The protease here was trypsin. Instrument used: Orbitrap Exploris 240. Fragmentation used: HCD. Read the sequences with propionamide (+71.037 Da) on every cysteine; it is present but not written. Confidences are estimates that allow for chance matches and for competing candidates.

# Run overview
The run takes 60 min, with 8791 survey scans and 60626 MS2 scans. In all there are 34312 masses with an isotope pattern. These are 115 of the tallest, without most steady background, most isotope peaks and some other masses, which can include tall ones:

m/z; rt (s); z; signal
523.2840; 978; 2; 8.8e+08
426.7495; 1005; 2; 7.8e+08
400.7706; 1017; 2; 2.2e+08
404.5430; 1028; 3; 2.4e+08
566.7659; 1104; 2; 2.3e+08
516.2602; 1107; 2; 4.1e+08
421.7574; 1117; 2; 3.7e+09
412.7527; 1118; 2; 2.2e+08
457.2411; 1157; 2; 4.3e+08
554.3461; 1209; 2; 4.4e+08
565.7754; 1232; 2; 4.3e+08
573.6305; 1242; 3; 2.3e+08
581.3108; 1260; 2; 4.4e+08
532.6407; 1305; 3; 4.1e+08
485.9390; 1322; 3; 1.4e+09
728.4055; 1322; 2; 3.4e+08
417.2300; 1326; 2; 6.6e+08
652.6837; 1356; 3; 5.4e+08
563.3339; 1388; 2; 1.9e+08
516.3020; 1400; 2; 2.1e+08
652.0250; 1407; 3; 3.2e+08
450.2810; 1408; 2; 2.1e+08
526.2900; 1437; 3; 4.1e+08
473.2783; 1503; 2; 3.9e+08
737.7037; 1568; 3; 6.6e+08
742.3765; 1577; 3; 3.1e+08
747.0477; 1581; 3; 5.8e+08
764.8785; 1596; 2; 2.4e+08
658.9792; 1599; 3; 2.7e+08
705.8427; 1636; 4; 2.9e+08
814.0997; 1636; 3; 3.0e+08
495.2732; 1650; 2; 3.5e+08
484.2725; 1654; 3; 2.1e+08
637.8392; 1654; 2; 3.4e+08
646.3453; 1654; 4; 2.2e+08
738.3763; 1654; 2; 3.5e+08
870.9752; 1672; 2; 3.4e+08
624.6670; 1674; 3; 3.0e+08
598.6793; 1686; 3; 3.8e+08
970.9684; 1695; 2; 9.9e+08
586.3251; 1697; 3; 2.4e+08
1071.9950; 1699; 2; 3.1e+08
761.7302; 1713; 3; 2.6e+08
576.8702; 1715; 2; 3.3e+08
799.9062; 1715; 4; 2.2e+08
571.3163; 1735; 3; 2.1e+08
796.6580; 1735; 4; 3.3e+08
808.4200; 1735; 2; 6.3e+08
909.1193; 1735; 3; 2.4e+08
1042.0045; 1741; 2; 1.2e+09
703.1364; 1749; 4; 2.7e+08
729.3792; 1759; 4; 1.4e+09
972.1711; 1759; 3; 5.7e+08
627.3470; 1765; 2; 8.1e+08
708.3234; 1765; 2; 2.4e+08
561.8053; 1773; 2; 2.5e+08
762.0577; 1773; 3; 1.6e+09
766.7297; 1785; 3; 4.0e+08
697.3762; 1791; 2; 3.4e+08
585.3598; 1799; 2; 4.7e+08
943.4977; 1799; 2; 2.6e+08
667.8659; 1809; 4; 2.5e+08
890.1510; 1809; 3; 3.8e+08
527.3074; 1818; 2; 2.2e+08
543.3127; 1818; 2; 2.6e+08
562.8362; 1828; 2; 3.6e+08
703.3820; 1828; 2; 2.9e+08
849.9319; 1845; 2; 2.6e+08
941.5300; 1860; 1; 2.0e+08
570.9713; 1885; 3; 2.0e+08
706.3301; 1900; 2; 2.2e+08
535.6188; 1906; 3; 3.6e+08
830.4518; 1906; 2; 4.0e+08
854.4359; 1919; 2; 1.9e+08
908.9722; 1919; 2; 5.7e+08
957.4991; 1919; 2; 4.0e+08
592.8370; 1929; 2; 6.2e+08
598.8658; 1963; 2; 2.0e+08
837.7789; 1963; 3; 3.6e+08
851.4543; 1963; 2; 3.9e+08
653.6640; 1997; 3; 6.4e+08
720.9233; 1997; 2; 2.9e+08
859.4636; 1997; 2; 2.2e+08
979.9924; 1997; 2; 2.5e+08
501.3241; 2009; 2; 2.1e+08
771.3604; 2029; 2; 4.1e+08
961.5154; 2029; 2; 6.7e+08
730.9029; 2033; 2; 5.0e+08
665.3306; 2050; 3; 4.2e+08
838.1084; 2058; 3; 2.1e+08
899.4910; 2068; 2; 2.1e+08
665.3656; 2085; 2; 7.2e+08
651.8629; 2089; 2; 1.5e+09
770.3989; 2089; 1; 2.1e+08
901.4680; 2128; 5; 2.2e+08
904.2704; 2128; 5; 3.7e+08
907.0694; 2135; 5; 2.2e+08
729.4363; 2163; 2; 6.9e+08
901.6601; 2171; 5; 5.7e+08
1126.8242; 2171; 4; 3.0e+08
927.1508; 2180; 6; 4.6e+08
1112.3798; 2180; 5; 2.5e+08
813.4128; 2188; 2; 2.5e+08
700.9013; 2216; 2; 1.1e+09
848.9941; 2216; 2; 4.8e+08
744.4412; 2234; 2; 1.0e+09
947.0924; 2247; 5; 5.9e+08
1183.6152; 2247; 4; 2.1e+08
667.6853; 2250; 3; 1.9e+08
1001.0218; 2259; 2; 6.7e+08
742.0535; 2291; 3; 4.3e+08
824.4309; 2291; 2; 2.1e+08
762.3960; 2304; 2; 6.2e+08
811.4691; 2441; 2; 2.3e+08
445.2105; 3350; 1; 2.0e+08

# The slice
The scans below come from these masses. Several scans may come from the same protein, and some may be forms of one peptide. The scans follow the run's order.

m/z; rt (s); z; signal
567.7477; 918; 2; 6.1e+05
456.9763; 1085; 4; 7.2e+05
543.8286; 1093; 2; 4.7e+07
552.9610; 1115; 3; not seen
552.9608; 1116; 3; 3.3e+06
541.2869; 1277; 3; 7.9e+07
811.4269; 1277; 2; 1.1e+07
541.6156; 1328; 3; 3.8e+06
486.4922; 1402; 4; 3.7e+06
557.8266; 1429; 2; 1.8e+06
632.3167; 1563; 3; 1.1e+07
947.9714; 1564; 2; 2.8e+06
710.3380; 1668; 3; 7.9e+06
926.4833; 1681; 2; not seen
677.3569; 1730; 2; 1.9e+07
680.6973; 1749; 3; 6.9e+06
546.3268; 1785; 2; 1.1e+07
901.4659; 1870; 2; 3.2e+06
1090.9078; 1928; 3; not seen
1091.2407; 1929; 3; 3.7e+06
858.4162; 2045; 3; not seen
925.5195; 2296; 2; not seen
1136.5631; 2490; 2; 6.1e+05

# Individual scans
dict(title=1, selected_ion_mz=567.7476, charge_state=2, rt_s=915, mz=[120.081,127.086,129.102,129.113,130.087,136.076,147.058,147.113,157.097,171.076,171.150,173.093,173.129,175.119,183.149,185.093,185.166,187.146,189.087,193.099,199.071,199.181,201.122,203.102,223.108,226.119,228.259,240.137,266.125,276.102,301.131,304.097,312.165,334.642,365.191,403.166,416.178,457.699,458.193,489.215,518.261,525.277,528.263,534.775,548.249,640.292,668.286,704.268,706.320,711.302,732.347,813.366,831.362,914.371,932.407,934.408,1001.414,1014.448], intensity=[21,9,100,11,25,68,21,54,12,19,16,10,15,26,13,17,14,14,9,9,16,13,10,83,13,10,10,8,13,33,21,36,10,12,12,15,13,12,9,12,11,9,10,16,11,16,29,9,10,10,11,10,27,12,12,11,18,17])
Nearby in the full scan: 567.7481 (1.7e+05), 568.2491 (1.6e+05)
Ranked matches:
* CEVQHYTSP, 0.95
Identified fragments: 136.076 -> imm. Y; 147.058 -> a1+; 185.093 -> y2-H2O+; 203.102 -> y2+; 276.102 -> a2+; 304.097 -> b2+; 334.642 -> b5++; 403.166 -> b3+; 416.178 -> b6++; 457.699 -> b7-H2O++; 458.193 -> b7-NH3++; 489.215 -> HYTS internal; 640.292 -> a5+; 668.286 -> b5+; 831.362 -> b6+; 914.371 -> b7-H2O+; 932.407 -> b7+; 1001.414 -> b8-H2O+

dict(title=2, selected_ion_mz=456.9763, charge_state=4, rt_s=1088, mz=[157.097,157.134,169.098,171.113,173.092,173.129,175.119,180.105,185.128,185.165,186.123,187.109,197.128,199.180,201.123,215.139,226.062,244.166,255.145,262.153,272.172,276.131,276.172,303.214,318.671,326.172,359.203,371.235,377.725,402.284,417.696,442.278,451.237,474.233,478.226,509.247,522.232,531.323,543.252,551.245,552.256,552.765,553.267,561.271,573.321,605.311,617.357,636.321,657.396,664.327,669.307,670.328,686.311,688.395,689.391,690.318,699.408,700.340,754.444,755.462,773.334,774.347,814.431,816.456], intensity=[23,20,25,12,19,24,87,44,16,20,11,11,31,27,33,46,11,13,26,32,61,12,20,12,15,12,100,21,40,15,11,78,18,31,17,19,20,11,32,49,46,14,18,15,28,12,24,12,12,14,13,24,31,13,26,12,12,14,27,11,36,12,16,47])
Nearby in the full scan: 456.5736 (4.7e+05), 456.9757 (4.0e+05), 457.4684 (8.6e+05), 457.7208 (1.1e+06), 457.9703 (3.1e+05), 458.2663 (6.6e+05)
Ranked matches:
* LSNSAHHSLSSMMAVPR, 0.99
Identified fragments: 173.129 -> a2+; 175.119 -> y1+; 186.123 -> y3++; 201.123 -> b2+; 255.145 -> y2-NH3+; 272.172 -> y2+; 371.235 -> y3+; 417.696 -> b8++; 442.278 -> y4+; 474.233 -> b9++; 509.247 -> b10-NH3++; 552.256 -> b11-H2O++; 552.765 -> b11-NH3++; 553.267 -> b11-NH3++ M+1; 561.271 -> b11++; 573.321 -> y5+

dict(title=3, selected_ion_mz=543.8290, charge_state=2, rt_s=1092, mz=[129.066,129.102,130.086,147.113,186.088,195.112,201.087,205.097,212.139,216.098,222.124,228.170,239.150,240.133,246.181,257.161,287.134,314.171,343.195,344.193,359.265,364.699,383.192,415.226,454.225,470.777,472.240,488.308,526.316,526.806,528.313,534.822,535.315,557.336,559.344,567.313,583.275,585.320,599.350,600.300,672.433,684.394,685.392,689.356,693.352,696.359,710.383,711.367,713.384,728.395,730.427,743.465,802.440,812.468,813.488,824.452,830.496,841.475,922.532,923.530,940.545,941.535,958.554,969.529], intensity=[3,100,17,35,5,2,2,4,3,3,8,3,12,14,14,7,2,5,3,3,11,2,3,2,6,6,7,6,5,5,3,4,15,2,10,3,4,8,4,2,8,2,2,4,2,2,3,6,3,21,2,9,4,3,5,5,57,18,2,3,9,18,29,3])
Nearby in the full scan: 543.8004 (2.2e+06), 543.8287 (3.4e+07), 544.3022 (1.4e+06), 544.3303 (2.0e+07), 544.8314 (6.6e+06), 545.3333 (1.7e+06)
Ranked matches:
* KQSALAELVK, 0.99
Identified fragments: 129.102 -> y1-H2O+; 130.086 -> y1-NH3+; 147.113 -> y1+; 201.087 -> AE internal; 216.098 -> QS internal; 228.170 -> y2-H2O+; 239.150 -> b2-H2O+; 240.133 -> b2-NH3+; 246.181 -> y2+; 257.161 -> b2+; 287.134 -> QSA internal; 314.171 -> LAE internal; 343.195 -> SALA internal; 344.193 -> b3+; 359.265 -> y3+; 364.699 -> b7++; 415.226 -> b4+; 470.777 -> b9++; 488.308 -> y4+; 528.313 -> b5+; 534.822 -> precursor-H2O++; 535.315 -> precursor-NH3++; 559.344 -> y5+; 599.350 -> b6+; 672.433 -> y6+; 710.383 -> b7-H2O+; 711.367 -> b7-NH3+; 728.395 -> b7+; 743.465 -> y7+; 824.452 -> b8-NH3+; 830.496 -> y8+; 841.475 -> b8+; 922.532 -> b9-H2O+; 940.545 -> b9+; 941.535 -> y9-NH3+; 958.554 -> y9+

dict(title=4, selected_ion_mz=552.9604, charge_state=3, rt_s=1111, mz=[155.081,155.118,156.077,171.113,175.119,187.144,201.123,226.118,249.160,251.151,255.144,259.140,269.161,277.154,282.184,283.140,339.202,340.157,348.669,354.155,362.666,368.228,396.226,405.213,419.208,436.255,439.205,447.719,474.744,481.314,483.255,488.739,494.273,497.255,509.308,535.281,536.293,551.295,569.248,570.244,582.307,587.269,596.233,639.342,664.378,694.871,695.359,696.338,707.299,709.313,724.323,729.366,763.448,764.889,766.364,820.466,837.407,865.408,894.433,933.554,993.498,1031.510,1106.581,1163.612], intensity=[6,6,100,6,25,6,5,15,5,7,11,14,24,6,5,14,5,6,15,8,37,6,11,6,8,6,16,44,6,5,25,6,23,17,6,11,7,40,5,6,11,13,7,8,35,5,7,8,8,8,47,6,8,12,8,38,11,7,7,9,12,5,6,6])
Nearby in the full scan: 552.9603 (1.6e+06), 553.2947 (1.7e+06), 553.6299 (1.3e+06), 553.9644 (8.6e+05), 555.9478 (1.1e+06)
Ranked matches:
* KAEEEHLGVLGPQLH, 0.99
Identified fragments: 155.081 -> GP internal; 156.077 -> y1+; 171.113 -> LG internal; 226.118 -> PQ internal; 251.151 -> y2-H2O+; 269.161 -> y2+; 283.140 -> GPQ internal; 339.202 -> PQL internal; 354.155 -> b6-NH3++; 362.666 -> b6++; 396.226 -> LGPQ internal; 419.208 -> b7++; 439.205 -> b8-NH3++; 447.719 -> b8++; 488.739 -> b9-NH3++; 494.273 -> y4+; 497.255 -> b9++; 551.295 -> y5+; 569.248 -> b5-H2O+; 570.244 -> b5-NH3+; 582.307 -> b11++; 587.269 -> b5+; 664.378 -> y6+; 694.871 -> b13++; 707.299 -> b6-NH3+; 724.323 -> b6+; 729.366 -> y13++; 763.448 -> y7+; 764.889 -> y14++; 820.466 -> y8+; 837.407 -> b7+; 894.433 -> b8+; 933.554 -> y9+; 993.498 -> b9+; 1106.581 -> b10+; 1163.612 -> b11+

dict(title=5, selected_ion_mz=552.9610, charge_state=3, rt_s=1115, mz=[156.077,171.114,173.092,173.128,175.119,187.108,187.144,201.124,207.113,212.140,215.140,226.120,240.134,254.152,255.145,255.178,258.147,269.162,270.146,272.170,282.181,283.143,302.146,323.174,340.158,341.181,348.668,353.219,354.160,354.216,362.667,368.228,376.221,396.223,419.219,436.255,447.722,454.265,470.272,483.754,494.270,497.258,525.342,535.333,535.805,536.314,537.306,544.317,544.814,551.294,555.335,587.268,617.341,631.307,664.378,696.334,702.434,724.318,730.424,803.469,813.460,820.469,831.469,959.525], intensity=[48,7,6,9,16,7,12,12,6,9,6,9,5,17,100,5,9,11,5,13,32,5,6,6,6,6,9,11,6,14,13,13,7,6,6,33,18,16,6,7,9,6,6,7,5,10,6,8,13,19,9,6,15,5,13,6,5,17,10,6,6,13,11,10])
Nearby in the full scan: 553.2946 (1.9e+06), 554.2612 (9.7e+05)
The same precursor as scan 4 and at about the same time. Shared peaks include that scan's b8++, b9++, y1+, y2+, y4+, y5+, y6+ and y8+.
Ranked matches:
* KAEEEHLGVLGPQLH, 0.99
Identified fragments: 156.077 -> y1+; 269.162 -> y2+; 362.667 -> b6++; 396.223 -> LGPQ internal; 447.722 -> b8++; 494.270 -> y4+; 497.258 -> b9++; 535.805 -> y10++; 551.294 -> y5+; 587.268 -> b5+; 664.378 -> y6+; 820.469 -> y8+

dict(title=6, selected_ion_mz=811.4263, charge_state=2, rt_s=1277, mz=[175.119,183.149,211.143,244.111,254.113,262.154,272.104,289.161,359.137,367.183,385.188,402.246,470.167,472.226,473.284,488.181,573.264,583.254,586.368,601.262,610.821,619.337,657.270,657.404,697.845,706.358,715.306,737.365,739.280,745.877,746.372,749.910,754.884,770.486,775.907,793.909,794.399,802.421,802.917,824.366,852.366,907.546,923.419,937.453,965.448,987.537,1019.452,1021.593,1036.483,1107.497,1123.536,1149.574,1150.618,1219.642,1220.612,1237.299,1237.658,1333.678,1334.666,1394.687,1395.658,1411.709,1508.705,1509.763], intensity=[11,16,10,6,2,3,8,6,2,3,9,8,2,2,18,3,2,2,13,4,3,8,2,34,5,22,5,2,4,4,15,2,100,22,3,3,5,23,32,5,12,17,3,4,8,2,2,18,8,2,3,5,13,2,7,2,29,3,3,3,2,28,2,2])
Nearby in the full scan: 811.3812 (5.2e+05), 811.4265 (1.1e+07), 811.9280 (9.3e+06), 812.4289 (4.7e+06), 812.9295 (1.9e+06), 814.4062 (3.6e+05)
Ranked matches:
* LPCSENHLALALNR, 0.99
Identified fragments: 175.119 -> y1+; 183.149 -> a2+; 211.143 -> b2+; 244.111 -> PC-CO internal; 272.104 -> PC internal; 289.161 -> y2+; 359.137 -> PCS internal; 367.183 -> b3-H2O+; 385.188 -> b3+; 402.246 -> y3+; 472.226 -> b4+; 473.284 -> y4+; 488.181 -> PCSE internal; 583.254 -> b5-H2O+; 586.368 -> y5+; 601.262 -> b5+; 610.821 -> y11-NH3++; 619.337 -> y11++; 657.404 -> y6+; 697.845 -> y12-NH3++; 706.358 -> y12++; 715.306 -> b6+; 739.280 -> PCSENH internal; 745.877 -> y13-H2O++; 746.372 -> y13-NH3++; 754.884 -> y13++; 770.486 -> y7+; 802.421 -> precursor-H2O++; 802.917 -> precursor-NH3++; 824.366 -> a7+; 852.366 -> b7+; 907.546 -> y8+; 937.453 -> a8+; 965.448 -> b8+; 1019.452 -> b9-NH3+; 1021.593 -> y9+; 1036.483 -> b9+; 1149.574 -> b10+; 1150.618 -> y10+; 1219.642 -> y11-H2O+; 1220.612 -> b11+; 1237.658 -> y11+; 1333.678 -> b12+; 1394.687 -> y12-NH3+; 1411.709 -> y12+

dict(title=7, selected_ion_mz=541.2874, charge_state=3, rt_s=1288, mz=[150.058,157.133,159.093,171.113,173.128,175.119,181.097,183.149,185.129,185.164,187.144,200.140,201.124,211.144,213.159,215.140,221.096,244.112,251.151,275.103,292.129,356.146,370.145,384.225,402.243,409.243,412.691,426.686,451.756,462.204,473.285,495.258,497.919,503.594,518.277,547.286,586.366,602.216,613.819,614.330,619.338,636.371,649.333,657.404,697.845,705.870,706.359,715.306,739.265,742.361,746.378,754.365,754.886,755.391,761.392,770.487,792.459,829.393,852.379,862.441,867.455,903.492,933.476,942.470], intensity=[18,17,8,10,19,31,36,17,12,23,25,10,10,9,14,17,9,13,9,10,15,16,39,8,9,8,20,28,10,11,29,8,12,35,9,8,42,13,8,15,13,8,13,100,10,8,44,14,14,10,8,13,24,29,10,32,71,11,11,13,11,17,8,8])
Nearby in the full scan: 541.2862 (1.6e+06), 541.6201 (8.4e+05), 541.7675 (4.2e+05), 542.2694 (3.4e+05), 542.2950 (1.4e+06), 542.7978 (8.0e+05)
The same neutral mass as scan 6, in a different charge state and at about the same time. Recurring here: that scan's y3+, y4+, y5+, y6+, y7+, y11++, y12++ and y13++.
Ranked matches:
* LPCSENHLALALNR, 0.99
Identified fragments: 175.119 -> y1+; 183.149 -> a2+; 211.144 -> b2+; 402.243 -> y3+; 426.686 -> b7++; 473.285 -> y4+; 503.594 -> y13+++; 586.366 -> y5+; 619.338 -> y11++; 657.404 -> y6+; 697.845 -> y12-NH3++; 706.359 -> y12++; 715.306 -> b6+; 746.378 -> y13-NH3++; 754.886 -> y13++; 755.391 -> y13++ M+1; 770.487 -> y7+

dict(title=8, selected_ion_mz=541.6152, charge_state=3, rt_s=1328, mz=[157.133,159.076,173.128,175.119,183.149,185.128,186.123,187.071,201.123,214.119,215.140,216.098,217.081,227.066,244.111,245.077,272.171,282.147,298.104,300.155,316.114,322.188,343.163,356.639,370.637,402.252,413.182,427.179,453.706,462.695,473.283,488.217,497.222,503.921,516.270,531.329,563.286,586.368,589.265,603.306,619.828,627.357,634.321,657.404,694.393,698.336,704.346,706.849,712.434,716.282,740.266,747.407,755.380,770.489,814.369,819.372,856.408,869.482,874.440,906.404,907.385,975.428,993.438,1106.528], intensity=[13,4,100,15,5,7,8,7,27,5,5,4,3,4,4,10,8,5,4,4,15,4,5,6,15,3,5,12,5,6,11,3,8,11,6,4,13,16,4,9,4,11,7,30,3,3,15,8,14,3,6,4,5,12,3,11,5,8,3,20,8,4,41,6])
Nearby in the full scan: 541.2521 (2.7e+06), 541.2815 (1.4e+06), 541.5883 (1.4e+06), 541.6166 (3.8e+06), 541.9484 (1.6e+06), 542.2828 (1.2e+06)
Relative to scan 7, this peptide measures about 0.98 Da heavier. Shared peaks include scan 7's y1+, y4+, y5+, y6+ and y7+. Shifted by that mass, divided by the ion's charge: scan 7's b6+ to 716.282, b7++ to 427.179, y11++ to 619.828, y12++ to 706.849, y13++ to 755.380.
Ranked matches:
* LPCSEN(deam)HLALALNR, 0.90
Identified fragments: 175.119 -> y1+; 183.149 -> a2+; 322.188 -> HLA internal; 427.179 -> b7++; 473.283 -> y4+; 503.921 -> y13+++; 586.368 -> y5+; 619.828 -> y11++; 657.404 -> y6+; 698.336 -> y12-NH3++; 706.849 -> y12++; 716.282 -> b6+; 740.266 -> PCSEN(deam)H internal; 755.380 -> y13++; 770.489 -> y7+

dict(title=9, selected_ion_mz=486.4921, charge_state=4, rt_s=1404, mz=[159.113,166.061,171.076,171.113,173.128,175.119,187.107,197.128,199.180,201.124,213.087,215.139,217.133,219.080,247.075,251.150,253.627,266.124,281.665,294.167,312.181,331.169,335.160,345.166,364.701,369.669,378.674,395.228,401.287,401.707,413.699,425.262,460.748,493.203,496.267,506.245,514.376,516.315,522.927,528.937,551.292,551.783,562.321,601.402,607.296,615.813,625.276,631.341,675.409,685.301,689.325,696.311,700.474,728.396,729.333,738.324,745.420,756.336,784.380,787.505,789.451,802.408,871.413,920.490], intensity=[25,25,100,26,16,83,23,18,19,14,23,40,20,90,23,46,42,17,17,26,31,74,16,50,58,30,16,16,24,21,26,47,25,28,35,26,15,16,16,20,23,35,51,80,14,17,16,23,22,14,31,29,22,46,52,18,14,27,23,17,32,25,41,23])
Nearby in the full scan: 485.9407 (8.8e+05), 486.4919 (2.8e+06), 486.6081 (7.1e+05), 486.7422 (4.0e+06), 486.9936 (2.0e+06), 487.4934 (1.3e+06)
Ranked matches:
* DMIHQAQQAMNLHLHR, 0.99
Identified fragments: 175.119 -> y1+; 219.080 -> a2+; 247.075 -> b2+; 281.665 -> y4++; 294.167 -> y2-H2O+; 312.181 -> y2+; 395.228 -> y6++; 425.262 -> y3+; 460.748 -> y7++; 496.267 -> y8++; 551.783 -> y9-NH3++; 562.321 -> y4+; 615.813 -> y10-NH3++; 625.276 -> b5+; 675.409 -> y5+; 696.311 -> b6+; 789.451 -> y6+; 920.490 -> y7+

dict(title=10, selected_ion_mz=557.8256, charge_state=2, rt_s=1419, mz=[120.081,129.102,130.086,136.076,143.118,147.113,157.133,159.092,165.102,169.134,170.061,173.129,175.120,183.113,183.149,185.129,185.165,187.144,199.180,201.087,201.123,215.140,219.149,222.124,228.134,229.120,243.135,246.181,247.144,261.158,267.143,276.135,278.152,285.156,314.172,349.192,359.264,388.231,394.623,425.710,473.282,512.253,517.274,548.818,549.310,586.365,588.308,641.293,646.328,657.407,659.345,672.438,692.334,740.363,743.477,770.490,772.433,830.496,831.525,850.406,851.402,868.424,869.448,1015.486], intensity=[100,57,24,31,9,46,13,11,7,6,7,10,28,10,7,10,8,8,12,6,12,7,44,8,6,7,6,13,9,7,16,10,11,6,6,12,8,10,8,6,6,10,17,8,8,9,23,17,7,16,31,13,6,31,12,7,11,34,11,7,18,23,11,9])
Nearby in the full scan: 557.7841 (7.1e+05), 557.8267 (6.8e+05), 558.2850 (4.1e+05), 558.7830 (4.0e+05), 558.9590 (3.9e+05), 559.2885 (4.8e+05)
Relative to scan 3, the neutral mass is about 27.99 Da heavier. Shared peaks include scan 3's y1+, y2+, y3+, y6+ and y8+. Shifted by that mass: that scan's b2+ to 285.156.
Ranked matches:
* (fo)-KQSALAELVK, 0.60
* something else, 0.40
Identified fragments: 129.102 -> a1+; 130.086 -> y1-NH3+; 147.113 -> y1+; 246.181 -> y2+; 267.143 -> b2-H2O+; 285.156 -> b2+; 314.172 -> b6++; 359.264 -> y3+; 548.818 -> precursor-H2O++; 549.310 -> precursor-NH3++; 672.438 -> y6+; 830.496 -> y8+

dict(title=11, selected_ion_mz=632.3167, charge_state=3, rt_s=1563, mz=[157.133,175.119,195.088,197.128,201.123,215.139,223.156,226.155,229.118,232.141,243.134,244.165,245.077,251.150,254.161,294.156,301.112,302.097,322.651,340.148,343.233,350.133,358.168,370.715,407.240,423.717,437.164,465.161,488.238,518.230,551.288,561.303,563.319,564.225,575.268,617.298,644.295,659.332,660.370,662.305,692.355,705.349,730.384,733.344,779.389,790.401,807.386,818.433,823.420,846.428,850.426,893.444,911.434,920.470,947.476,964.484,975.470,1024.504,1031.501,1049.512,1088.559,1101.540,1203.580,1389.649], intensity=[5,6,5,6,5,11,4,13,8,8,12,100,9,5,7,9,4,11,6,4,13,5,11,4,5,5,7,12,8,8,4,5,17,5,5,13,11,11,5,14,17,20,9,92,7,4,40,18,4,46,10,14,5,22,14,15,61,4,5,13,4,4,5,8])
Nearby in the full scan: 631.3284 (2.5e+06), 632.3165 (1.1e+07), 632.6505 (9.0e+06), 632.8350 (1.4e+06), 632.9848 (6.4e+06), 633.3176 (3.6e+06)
Ranked matches:
* RPCFSALELDEGYVPK, 0.99
Identified fragments: 197.128 -> VP internal; 201.123 -> LD-CO internal; 215.139 -> LE-CO internal; 226.155 -> y2-H2O+; 229.118 -> LD internal; 243.134 -> LE internal; 244.165 -> y2+; 245.077 -> DE internal; 254.161 -> b2+; 302.097 -> DEG internal; 322.651 -> b5-H2O++; 343.233 -> y3+; 350.133 -> EGY internal; 358.168 -> b6-H2O++; 423.717 -> b7++; 465.161 -> DEGY internal; 488.238 -> b8++; 563.319 -> y5+; 644.295 -> b5-H2O+; 662.305 -> b5+; 692.355 -> y6+; 705.349 -> a6+; 733.344 -> b6+; 807.386 -> y7+; 818.433 -> a7+; 846.428 -> b7+; 920.470 -> y8+; 947.476 -> a8+; 975.470 -> b8+; 1031.501 -> y9-H2O+; 1049.512 -> y9+; 1088.559 -> b9+; 1203.580 -> b10+; 1389.649 -> b12+

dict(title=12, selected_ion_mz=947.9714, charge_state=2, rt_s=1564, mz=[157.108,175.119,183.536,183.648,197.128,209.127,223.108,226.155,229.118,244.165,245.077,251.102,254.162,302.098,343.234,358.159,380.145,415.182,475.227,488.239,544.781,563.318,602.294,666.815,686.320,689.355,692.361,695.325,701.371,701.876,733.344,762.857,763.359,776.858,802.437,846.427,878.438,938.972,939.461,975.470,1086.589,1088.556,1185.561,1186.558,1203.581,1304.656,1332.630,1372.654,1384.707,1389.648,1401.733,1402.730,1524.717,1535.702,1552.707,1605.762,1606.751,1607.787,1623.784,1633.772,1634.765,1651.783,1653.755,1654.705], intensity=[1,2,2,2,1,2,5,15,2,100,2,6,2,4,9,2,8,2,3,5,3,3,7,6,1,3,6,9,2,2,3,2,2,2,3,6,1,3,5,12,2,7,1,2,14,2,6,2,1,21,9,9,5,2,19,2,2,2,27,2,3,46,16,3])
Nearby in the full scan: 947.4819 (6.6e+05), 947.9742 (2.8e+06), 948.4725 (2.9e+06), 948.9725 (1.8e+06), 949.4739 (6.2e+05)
Same neutral mass as scan 11, in a different charge state and at about the same time. Recurring here: that scan's b8++, b9+, b10+, b12+, y2+, y3+, y5+ and y6+.
Ranked matches:
* RPCFSALELDEGYVPK, 0.99
Identified fragments: 197.128 -> VP internal; 226.155 -> y2-H2O+; 229.118 -> LD internal; 244.165 -> y2+; 245.077 -> DE internal; 254.162 -> b2+; 302.098 -> DEG internal; 343.234 -> y3+; 358.159 -> ELD internal; 415.182 -> LDEG internal; 488.239 -> b8++; 544.781 -> b9++; 563.318 -> y5+; 602.294 -> b10++; 666.815 -> b11++; 686.320 -> b12-H2O++; 692.361 -> y6+; 695.325 -> b12++; 733.344 -> b6+; 776.858 -> b13++; 846.427 -> b7+; 938.972 -> precursor-H2O++; 939.461 -> precursor-NH3++; 975.470 -> b8+; 1088.556 -> b9+; 1185.561 -> b10-H2O+; 1186.558 -> b10-NH3+; 1203.581 -> b10+; 1332.630 -> b11+; 1389.648 -> b12+; 1524.717 -> a13+; 1552.707 -> b13+; 1623.784 -> y14-H2O+; 1633.772 -> b14-H2O+; 1634.765 -> b14-NH3+; 1651.783 -> b14+

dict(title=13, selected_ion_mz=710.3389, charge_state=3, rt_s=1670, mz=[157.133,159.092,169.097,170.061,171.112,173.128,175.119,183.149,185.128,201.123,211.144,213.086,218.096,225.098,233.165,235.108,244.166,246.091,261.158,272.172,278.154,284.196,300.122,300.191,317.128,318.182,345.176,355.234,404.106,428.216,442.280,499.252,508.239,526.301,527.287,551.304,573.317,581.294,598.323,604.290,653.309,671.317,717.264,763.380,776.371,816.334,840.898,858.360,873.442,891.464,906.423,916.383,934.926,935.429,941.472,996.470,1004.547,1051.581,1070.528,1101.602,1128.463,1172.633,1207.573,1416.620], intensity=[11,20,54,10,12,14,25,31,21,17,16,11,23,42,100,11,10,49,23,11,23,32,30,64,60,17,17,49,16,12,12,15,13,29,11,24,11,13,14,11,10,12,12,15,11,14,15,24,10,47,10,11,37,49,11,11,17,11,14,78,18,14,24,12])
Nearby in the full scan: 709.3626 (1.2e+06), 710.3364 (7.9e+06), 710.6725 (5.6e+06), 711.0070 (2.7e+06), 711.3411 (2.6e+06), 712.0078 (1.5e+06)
Ranked matches:
* FLGMESSGIHETTFNSIMK, 0.90
Identified fragments: 233.165 -> a2+; 261.158 -> b2+; 278.154 -> y2+; 318.182 -> b3+; 345.176 -> SSGI internal; 604.290 -> y10++; 776.371 -> y14++; 840.898 -> y15++; 906.423 -> y16++; 934.926 -> y17++; 935.429 -> y17++ M+1; 941.472 -> y8+; 1070.528 -> y9+; 1207.573 -> y10+

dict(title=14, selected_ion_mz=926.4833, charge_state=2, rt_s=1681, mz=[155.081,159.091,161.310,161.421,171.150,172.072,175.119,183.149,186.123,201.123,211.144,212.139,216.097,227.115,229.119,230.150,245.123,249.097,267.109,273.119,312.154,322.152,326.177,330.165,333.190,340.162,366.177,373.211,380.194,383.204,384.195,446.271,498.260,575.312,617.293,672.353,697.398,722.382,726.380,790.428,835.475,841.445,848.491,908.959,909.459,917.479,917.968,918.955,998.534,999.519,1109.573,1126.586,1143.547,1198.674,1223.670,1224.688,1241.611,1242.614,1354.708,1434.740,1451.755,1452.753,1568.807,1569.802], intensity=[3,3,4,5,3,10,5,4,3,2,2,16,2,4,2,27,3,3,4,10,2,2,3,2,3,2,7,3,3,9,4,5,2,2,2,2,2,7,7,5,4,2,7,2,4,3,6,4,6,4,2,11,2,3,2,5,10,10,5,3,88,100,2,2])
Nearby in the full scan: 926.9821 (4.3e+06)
Ranked matches:
* GNTKPIDQYIFELSAR, 0.99
Identified fragments: 172.072 -> b2+; 175.119 -> y1+; 183.149 -> PI-CO internal; 201.123 -> LS internal; 211.144 -> PI internal; 212.139 -> TK-H2O internal; 216.097 -> NT internal; 229.119 -> ID internal; 230.150 -> TK internal; 245.123 -> a3+; 273.119 -> b3+; 312.154 -> ELS-H2O internal; 330.165 -> ELS internal; 333.190 -> y3+; 383.204 -> b4-H2O+; 446.271 -> y4+; 498.260 -> b5+; 575.312 -> y5+; 617.293 -> PIDQY internal; 722.382 -> y6+; 726.380 -> b7+; 790.428 -> y13++; 835.475 -> y7+; 917.479 -> precursor-H2O++; 917.968 -> precursor-NH3++; 998.534 -> y8+; 1109.573 -> y9-NH3+; 1126.586 -> y9+; 1241.611 -> y10+; 1242.614 -> y10+ M+1; 1354.708 -> y11+; 1434.740 -> y12-NH3+; 1451.755 -> y12+; 1452.753 -> y12+ M+1

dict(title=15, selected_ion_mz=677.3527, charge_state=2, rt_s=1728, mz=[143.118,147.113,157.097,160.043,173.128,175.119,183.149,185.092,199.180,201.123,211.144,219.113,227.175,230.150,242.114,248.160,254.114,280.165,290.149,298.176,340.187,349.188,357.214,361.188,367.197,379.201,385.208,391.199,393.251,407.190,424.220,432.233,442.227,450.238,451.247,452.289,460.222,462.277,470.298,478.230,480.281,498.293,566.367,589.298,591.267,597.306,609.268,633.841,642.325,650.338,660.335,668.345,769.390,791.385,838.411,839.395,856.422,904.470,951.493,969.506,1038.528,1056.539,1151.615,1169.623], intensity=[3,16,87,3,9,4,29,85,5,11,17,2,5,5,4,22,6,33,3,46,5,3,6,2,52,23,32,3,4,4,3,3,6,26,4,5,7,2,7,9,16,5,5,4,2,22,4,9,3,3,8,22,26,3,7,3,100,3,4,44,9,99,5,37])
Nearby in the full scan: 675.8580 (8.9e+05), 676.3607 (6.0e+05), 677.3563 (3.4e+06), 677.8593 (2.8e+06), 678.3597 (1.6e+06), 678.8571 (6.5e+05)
Ranked matches:
* SPSILSTAHSTPR, 0.75
* something else, 0.25
Identified fragments: 157.097 -> a2+; 173.128 -> SI-CO internal; 175.119 -> y1+; 185.092 -> b2+; 199.180 -> IL-CO internal; 201.123 -> SI internal; 227.175 -> IL internal; 254.114 -> b3-H2O+; 280.165 -> PSI-H2O internal; 298.176 -> PSI internal; 357.214 -> a4+; 367.197 -> b4-H2O+; 385.208 -> b4+; 470.298 -> a5+; 480.281 -> b5-H2O+; 498.293 -> b5+; 597.306 -> y5+; 633.841 -> y12++; 650.338 -> y6-H2O+; 668.345 -> y6+; 769.390 -> y7+; 838.411 -> y8-H2O+; 839.395 -> y8-NH3+; 856.422 -> y8+; 951.493 -> y9-H2O+; 969.506 -> y9+; 1151.615 -> y11-H2O+; 1169.623 -> y11+

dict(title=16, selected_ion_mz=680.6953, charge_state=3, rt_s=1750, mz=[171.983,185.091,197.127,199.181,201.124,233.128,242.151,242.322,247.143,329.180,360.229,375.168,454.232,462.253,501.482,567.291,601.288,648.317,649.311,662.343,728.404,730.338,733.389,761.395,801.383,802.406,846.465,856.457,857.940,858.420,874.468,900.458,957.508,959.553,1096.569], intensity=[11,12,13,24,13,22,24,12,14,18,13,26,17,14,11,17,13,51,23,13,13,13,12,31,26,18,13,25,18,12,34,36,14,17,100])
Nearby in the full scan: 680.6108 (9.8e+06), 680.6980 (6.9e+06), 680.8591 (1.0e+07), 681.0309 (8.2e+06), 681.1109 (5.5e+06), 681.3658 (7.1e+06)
Ranked matches:
* AGLSPYNLKPVVAEFYGSK, 0.90
Identified fragments: 242.151 -> b3+; 329.180 -> b4+; 375.168 -> PYN internal; 454.232 -> y4+; 601.288 -> y5+; 730.338 -> y6+; 801.383 -> y7+; 856.457 -> y15++; 900.458 -> y8+; 1096.569 -> y10+

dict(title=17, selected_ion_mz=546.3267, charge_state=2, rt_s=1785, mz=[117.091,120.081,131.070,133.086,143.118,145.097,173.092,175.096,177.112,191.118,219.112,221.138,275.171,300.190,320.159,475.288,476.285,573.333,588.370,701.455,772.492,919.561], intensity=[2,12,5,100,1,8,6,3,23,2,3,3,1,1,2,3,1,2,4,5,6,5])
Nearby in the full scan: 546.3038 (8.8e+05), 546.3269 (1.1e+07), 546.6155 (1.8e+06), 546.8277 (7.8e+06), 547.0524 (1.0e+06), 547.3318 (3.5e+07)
Ranked matches:
* TAFALLSLGAK, 0.99
Identified fragments: 120.081 -> imm. F; 145.097 -> a2+; 173.092 -> b2+; 275.171 -> y3+; 320.159 -> b3+; 475.288 -> y5+; 588.370 -> y6+; 701.455 -> y7+; 772.492 -> y8+; 919.561 -> y9+

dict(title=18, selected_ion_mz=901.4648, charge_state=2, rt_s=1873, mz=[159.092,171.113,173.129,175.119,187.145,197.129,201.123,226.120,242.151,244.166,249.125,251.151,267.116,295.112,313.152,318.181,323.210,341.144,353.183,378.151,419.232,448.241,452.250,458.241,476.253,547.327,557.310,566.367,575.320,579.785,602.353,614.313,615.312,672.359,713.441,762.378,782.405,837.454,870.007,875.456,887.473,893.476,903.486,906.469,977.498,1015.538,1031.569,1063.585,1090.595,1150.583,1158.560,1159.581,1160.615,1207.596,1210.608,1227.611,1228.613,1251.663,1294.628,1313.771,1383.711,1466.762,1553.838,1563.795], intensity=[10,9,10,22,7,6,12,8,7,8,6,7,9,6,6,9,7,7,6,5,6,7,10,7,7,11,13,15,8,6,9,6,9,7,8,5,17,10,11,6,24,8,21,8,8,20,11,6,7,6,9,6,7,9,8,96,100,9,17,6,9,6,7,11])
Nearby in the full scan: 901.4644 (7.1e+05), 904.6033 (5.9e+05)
Ranked matches:
* GLFTGVPDQPSAAISWR, 0.99
Identified fragments: 159.092 -> imm. W; 171.113 -> b2+; 175.119 -> y1+; 313.152 -> QPS internal; 318.181 -> b3+; 341.144 -> PDQ internal; 419.232 -> b4+; 458.241 -> b5-H2O+; 476.253 -> b5+; 547.327 -> a6+; 557.310 -> b6-H2O+; 575.320 -> b6+; 614.313 -> y11++; 672.359 -> b7+; 887.473 -> y8+; 1015.538 -> y9+; 1210.608 -> y11-NH3+; 1227.611 -> y11+; 1228.613 -> y11+ M+1; 1383.711 -> y13+; 1466.762 -> y14-H2O+

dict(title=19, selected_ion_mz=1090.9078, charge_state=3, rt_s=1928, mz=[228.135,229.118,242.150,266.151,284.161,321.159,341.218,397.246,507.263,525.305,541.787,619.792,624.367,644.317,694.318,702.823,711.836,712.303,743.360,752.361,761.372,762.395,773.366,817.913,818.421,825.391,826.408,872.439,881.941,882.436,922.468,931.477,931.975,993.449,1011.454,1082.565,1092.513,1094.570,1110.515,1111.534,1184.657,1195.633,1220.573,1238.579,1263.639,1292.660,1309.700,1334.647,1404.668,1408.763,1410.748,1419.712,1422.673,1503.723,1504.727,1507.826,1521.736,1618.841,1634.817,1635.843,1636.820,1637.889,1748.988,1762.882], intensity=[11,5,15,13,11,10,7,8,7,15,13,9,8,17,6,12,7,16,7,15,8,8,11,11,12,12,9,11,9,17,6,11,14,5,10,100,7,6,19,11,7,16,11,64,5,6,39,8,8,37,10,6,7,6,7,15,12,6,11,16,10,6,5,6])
Ranked matches:
* ETWTGHIGEVQPSVLQVVNLPIVEHSVCK at M+1, 0.99
Identified fragments: 228.135 -> VQ internal; 229.118 -> EV internal; 242.150 -> LQ internal; 266.151 -> PSV-H2O internal; 284.161 -> PSV internal; 321.159 -> y2+; 341.218 -> VLQ internal; 397.246 -> PSVL internal; 507.263 -> y4+; 525.305 -> PSVLQ internal; 541.787 -> y9++; 619.792 -> b11++; 644.317 -> y5+; 702.823 -> b13-H2O++; 711.836 -> b13++; 712.303 -> b6+; 752.361 -> b14-H2O++; 761.372 -> b14++; 773.366 -> y6+; 817.913 -> b15++; 818.421 -> b15++ M+1; 825.391 -> b7+; 872.439 -> y7+; 881.941 -> b16++; 882.436 -> b16++ M+1; 922.468 -> b17-H2O++; 931.477 -> b17++; 931.975 -> b17++ M+1; 993.449 -> b9-H2O+; 1011.454 -> b9+; 1082.565 -> y9+; 1092.513 -> b10-H2O+; 1094.570 -> b20++; 1110.515 -> b10+; 1220.573 -> b11-H2O+; 1238.579 -> b11+; 1292.660 -> y11-NH3+; 1309.700 -> y11+; 1404.668 -> b13-H2O+; 1408.763 -> y12+; 1422.673 -> b13+; 1503.723 -> b14-H2O+; 1504.727 -> b14-NH3+; 1507.826 -> y13+; 1521.736 -> b14+; 1618.841 -> y14-NH3+; 1634.817 -> b15+; 1748.988 -> y15+; 1762.882 -> b16+

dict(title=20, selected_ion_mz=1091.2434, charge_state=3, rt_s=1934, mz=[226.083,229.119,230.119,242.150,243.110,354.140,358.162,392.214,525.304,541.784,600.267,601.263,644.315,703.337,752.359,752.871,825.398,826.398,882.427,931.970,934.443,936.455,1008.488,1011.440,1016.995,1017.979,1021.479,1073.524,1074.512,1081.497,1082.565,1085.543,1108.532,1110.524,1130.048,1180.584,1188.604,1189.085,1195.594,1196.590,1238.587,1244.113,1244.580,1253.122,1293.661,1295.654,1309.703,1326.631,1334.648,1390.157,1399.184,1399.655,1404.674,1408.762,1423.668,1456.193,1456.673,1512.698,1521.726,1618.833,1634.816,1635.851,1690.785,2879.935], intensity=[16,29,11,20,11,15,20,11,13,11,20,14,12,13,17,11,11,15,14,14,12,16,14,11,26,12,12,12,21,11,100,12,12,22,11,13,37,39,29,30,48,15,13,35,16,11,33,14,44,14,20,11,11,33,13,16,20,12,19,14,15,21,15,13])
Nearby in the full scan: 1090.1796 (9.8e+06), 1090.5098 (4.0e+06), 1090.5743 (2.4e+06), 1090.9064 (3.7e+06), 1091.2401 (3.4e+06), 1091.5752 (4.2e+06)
Ranked matches:
* ETWTGHIGEVQPSVLQVVNLPIVEHSVCK at M+2, 0.80
* ETWTGHIGEVQPSVLQ(deam)VVNLPIVEHSVCK at M+1, 0.05
A deamidated peptide is hard to tell from a heavier isotope of the unmodified one.
Identified fragments for the first candidate: 354.140 -> EHS internal; 525.304 -> PSVLQ internal; 541.784 -> y9++; 644.315 -> y5+; 752.359 -> b14-H2O++; 752.871 -> b14-NH3++; 825.398 -> b7+; 826.398 -> b7+ M+1; 882.427 -> b8+; 1011.440 -> b9+; 1082.565 -> y9+; 1110.524 -> b10+; 1238.587 -> b11+; 1309.703 -> y11+; 1404.674 -> b13-H2O+; 1408.762 -> y12+; 1521.726 -> b14+; 1618.833 -> y14-NH3+; 1634.816 -> b15+

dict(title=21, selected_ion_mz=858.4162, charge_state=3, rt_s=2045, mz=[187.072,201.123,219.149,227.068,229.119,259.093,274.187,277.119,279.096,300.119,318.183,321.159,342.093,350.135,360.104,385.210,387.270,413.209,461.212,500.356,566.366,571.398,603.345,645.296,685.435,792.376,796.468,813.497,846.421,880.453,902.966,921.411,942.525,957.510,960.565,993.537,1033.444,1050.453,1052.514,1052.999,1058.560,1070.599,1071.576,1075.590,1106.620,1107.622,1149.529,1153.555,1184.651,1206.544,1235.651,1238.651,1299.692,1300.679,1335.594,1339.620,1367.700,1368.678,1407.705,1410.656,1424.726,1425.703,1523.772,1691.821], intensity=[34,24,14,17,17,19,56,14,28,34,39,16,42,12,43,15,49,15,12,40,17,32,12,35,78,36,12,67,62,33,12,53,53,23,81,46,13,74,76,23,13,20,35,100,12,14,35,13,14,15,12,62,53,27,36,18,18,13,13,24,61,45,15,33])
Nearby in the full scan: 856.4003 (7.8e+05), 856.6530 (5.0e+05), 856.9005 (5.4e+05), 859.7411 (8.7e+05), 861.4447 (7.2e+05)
Ranked matches:
* KNCDLFEEVGEYDFQNALIVR, 0.99
Identified fragments: 187.072 -> GE internal; 201.123 -> DL-CO internal; 229.119 -> DL internal; 259.093 -> EE internal; 274.187 -> y2+; 277.119 -> FE internal; 279.096 -> YD internal; 350.135 -> GEY internal; 387.270 -> y3+; 461.212 -> b7++; 500.356 -> y4+; 571.398 -> y5+; 645.296 -> b5+; 685.435 -> y6+; 792.376 -> b6+; 796.468 -> y7-NH3+; 813.497 -> y7+; 921.411 -> b7+; 960.565 -> y8+; 1033.444 -> b8-NH3+; 1050.453 -> b8+; 1058.560 -> y9-NH3+; 1075.590 -> y9+; 1149.529 -> b9+; 1206.544 -> b10+; 1238.651 -> y10+; 1335.594 -> b11+; 1367.700 -> y11+; 1407.705 -> y12-NH3+; 1424.726 -> y12+; 1523.772 -> y13+
Likely interfering peptide: EDDLPSDLPALAADFAEDKEICK/3 at m/z 859.40, with 321.159 -> y2+; 360.104 -> b3+; 1153.555 -> y9+; 1339.620 -> y11+; 1410.656 -> y12+; 1691.821 -> y15+

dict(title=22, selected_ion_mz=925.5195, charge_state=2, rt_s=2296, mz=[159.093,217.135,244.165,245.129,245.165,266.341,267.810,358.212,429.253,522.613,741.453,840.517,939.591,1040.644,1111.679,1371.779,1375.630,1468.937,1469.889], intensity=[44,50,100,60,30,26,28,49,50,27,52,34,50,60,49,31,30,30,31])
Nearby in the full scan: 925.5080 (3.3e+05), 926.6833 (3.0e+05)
Ranked matches:
* ESHPFLPTVVDGVLLPK at M+2, 0.70
* something else, 0.30
Identified fragments: 244.165 -> y2+; 358.212 -> PFL internal; 741.453 -> y7+; 840.517 -> y8+; 939.591 -> y9+; 1040.644 -> y10+

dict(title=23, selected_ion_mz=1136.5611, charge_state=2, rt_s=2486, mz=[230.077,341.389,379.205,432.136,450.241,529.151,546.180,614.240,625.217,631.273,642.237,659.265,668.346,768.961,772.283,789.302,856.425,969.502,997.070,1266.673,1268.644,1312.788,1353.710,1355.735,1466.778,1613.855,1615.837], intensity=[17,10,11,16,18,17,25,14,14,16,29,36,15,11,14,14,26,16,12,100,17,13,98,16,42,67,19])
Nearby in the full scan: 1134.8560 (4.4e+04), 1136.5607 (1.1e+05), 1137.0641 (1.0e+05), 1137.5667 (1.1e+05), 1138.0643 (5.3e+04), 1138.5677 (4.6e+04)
Ranked matches:
* NDSDNIFLSPLSISTAFAMTK, 0.99
Identified fragments: 230.077 -> b2+; 379.205 -> y3+; 432.136 -> b4+; 450.241 -> y4+; 529.151 -> b5-NH3+; 546.180 -> b5+; 631.273 -> a6+; 642.237 -> b6-NH3+; 659.265 -> b6+; 668.346 -> y6+; 789.302 -> b7-NH3+; 856.425 -> y8+; 969.502 -> y9+; 1266.673 -> y12+; 1353.710 -> y13+; 1466.778 -> y14+; 1613.855 -> y15+

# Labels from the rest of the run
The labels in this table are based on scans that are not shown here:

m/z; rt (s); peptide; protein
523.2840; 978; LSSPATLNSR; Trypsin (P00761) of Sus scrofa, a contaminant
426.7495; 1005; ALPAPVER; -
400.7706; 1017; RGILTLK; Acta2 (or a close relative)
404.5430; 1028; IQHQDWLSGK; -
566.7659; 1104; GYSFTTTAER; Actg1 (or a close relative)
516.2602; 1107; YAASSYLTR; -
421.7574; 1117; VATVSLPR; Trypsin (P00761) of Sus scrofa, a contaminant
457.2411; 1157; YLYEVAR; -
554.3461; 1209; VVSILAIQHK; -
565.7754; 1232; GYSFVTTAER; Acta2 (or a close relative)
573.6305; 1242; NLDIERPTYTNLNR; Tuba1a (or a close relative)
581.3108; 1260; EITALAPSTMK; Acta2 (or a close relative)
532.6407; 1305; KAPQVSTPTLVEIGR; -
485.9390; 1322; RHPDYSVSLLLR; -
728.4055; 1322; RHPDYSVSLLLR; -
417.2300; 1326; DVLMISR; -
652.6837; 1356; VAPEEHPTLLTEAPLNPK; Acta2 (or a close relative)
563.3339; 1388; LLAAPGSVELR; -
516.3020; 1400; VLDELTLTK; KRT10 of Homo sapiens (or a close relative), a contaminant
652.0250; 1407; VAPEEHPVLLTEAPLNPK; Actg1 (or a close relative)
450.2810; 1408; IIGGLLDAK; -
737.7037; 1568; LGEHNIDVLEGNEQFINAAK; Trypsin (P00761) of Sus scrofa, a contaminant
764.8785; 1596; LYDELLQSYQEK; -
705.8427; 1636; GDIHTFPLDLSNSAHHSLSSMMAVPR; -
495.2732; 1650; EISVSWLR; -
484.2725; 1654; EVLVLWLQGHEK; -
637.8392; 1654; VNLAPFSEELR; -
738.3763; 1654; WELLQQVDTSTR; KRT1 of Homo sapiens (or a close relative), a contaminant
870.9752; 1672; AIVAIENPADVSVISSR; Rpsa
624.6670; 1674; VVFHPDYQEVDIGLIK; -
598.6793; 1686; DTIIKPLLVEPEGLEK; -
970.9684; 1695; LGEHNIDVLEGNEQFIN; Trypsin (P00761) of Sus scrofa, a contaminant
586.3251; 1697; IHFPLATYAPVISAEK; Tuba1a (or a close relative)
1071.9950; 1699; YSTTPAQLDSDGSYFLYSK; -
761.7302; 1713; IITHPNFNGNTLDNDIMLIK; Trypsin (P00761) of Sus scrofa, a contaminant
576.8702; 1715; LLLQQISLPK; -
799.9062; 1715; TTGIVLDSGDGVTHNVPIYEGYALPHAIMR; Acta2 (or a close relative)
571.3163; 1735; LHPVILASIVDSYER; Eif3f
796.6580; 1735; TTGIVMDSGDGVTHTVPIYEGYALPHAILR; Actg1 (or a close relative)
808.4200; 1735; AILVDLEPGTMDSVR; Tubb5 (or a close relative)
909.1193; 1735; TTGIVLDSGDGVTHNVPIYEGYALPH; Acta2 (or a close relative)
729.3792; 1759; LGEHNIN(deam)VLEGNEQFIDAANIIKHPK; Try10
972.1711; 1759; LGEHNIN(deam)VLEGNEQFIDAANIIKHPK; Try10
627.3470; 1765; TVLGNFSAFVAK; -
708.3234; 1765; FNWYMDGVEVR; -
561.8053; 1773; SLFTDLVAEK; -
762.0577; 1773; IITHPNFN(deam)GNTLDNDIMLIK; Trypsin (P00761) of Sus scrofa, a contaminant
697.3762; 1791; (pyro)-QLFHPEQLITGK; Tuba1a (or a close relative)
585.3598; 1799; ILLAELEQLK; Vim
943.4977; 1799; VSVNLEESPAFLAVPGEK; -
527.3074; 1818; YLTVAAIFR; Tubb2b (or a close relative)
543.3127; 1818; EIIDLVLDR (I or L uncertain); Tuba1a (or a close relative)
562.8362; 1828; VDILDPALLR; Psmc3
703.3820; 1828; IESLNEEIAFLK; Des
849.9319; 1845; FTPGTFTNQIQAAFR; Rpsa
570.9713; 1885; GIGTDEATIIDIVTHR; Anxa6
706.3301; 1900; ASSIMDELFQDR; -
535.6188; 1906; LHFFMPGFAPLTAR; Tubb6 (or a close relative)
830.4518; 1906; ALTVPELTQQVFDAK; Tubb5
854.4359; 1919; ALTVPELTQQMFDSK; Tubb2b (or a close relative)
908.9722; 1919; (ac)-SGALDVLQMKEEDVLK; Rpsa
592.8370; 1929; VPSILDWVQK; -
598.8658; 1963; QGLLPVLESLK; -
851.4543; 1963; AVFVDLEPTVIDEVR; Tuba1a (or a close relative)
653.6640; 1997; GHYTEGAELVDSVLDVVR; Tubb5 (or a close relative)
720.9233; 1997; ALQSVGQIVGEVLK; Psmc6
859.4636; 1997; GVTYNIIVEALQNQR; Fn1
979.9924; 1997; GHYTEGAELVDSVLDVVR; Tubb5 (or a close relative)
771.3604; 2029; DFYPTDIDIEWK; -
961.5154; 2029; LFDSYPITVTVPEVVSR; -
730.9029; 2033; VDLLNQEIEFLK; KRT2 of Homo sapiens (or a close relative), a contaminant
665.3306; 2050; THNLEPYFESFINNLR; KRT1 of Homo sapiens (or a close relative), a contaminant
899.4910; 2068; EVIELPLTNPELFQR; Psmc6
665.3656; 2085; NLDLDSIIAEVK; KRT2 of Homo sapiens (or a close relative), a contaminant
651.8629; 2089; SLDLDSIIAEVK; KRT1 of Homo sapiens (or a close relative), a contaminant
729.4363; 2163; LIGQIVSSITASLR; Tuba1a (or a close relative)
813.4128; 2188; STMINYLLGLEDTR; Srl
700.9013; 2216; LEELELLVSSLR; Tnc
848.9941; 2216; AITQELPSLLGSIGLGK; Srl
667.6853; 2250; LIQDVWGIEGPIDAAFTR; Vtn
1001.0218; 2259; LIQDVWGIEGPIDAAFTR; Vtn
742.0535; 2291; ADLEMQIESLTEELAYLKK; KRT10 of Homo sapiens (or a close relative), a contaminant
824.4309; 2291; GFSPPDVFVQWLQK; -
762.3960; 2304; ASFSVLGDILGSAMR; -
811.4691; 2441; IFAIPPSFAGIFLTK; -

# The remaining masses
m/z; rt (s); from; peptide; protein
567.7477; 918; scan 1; CEVQHYTSP; -
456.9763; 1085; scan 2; LSNSAHHSLSSMMAVPR; -
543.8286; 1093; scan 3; KQSALAELVK; -
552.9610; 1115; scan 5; KAEEEHLGVLGPQLH; -
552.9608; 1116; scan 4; KAEEEHLGVLGPQLH; -
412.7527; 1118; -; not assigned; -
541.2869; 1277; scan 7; LPCSENHLALALNR; -
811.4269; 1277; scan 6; LPCSENHLALALNR; -
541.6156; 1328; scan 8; LPCSEN(deam)HLALALNR; -
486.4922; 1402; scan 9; DMIHQAQQAMNLHLHR; -
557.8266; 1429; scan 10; (fo)-KQSALAELVK (uncertain); -
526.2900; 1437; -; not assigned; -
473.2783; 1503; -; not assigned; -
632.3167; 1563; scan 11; RPCFSALELDEGYVPK; -
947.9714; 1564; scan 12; RPCFSALELDEGYVPK; -
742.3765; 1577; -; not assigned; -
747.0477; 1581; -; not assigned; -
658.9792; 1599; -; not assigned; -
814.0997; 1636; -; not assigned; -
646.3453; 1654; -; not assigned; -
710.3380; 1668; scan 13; FLGMESSGIHETTFNSIMK; -
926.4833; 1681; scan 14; GNTKPIDQYIFELSAR; -
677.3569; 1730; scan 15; SPSILSTAHSTPR (uncertain); -
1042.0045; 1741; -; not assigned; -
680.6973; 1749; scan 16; AGLSPYNLKPVVAEFYGSK; -
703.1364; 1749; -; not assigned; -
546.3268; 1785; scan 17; TAFALLSLGAK; -
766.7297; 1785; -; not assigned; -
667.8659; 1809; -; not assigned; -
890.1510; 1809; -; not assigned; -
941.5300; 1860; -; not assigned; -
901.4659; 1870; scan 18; GLFTGVPDQPSAAISWR; -
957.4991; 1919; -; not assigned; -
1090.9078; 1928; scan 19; ETWTGHIGEVQPSVLQVVNLPIVEHSVCK at M+1; -
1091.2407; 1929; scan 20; ETWTGHIGEVQPSVLQVVNLPIVEHSVCK at M+2 (uncertain); -
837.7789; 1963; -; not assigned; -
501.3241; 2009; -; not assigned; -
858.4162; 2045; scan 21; KNCDLFEEVGEYDFQNALIVR; -
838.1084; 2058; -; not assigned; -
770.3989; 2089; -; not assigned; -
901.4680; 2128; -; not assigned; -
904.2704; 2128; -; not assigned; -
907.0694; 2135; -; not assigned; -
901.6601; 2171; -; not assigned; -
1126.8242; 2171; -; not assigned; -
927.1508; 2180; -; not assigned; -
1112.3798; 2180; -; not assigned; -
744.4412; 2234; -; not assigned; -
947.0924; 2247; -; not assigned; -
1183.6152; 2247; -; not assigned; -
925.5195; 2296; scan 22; ESHPFLPTVVDGVLLPK at M+2 (uncertain); -
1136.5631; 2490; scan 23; NDSDNIFLSPLSISTAFAMTK; -
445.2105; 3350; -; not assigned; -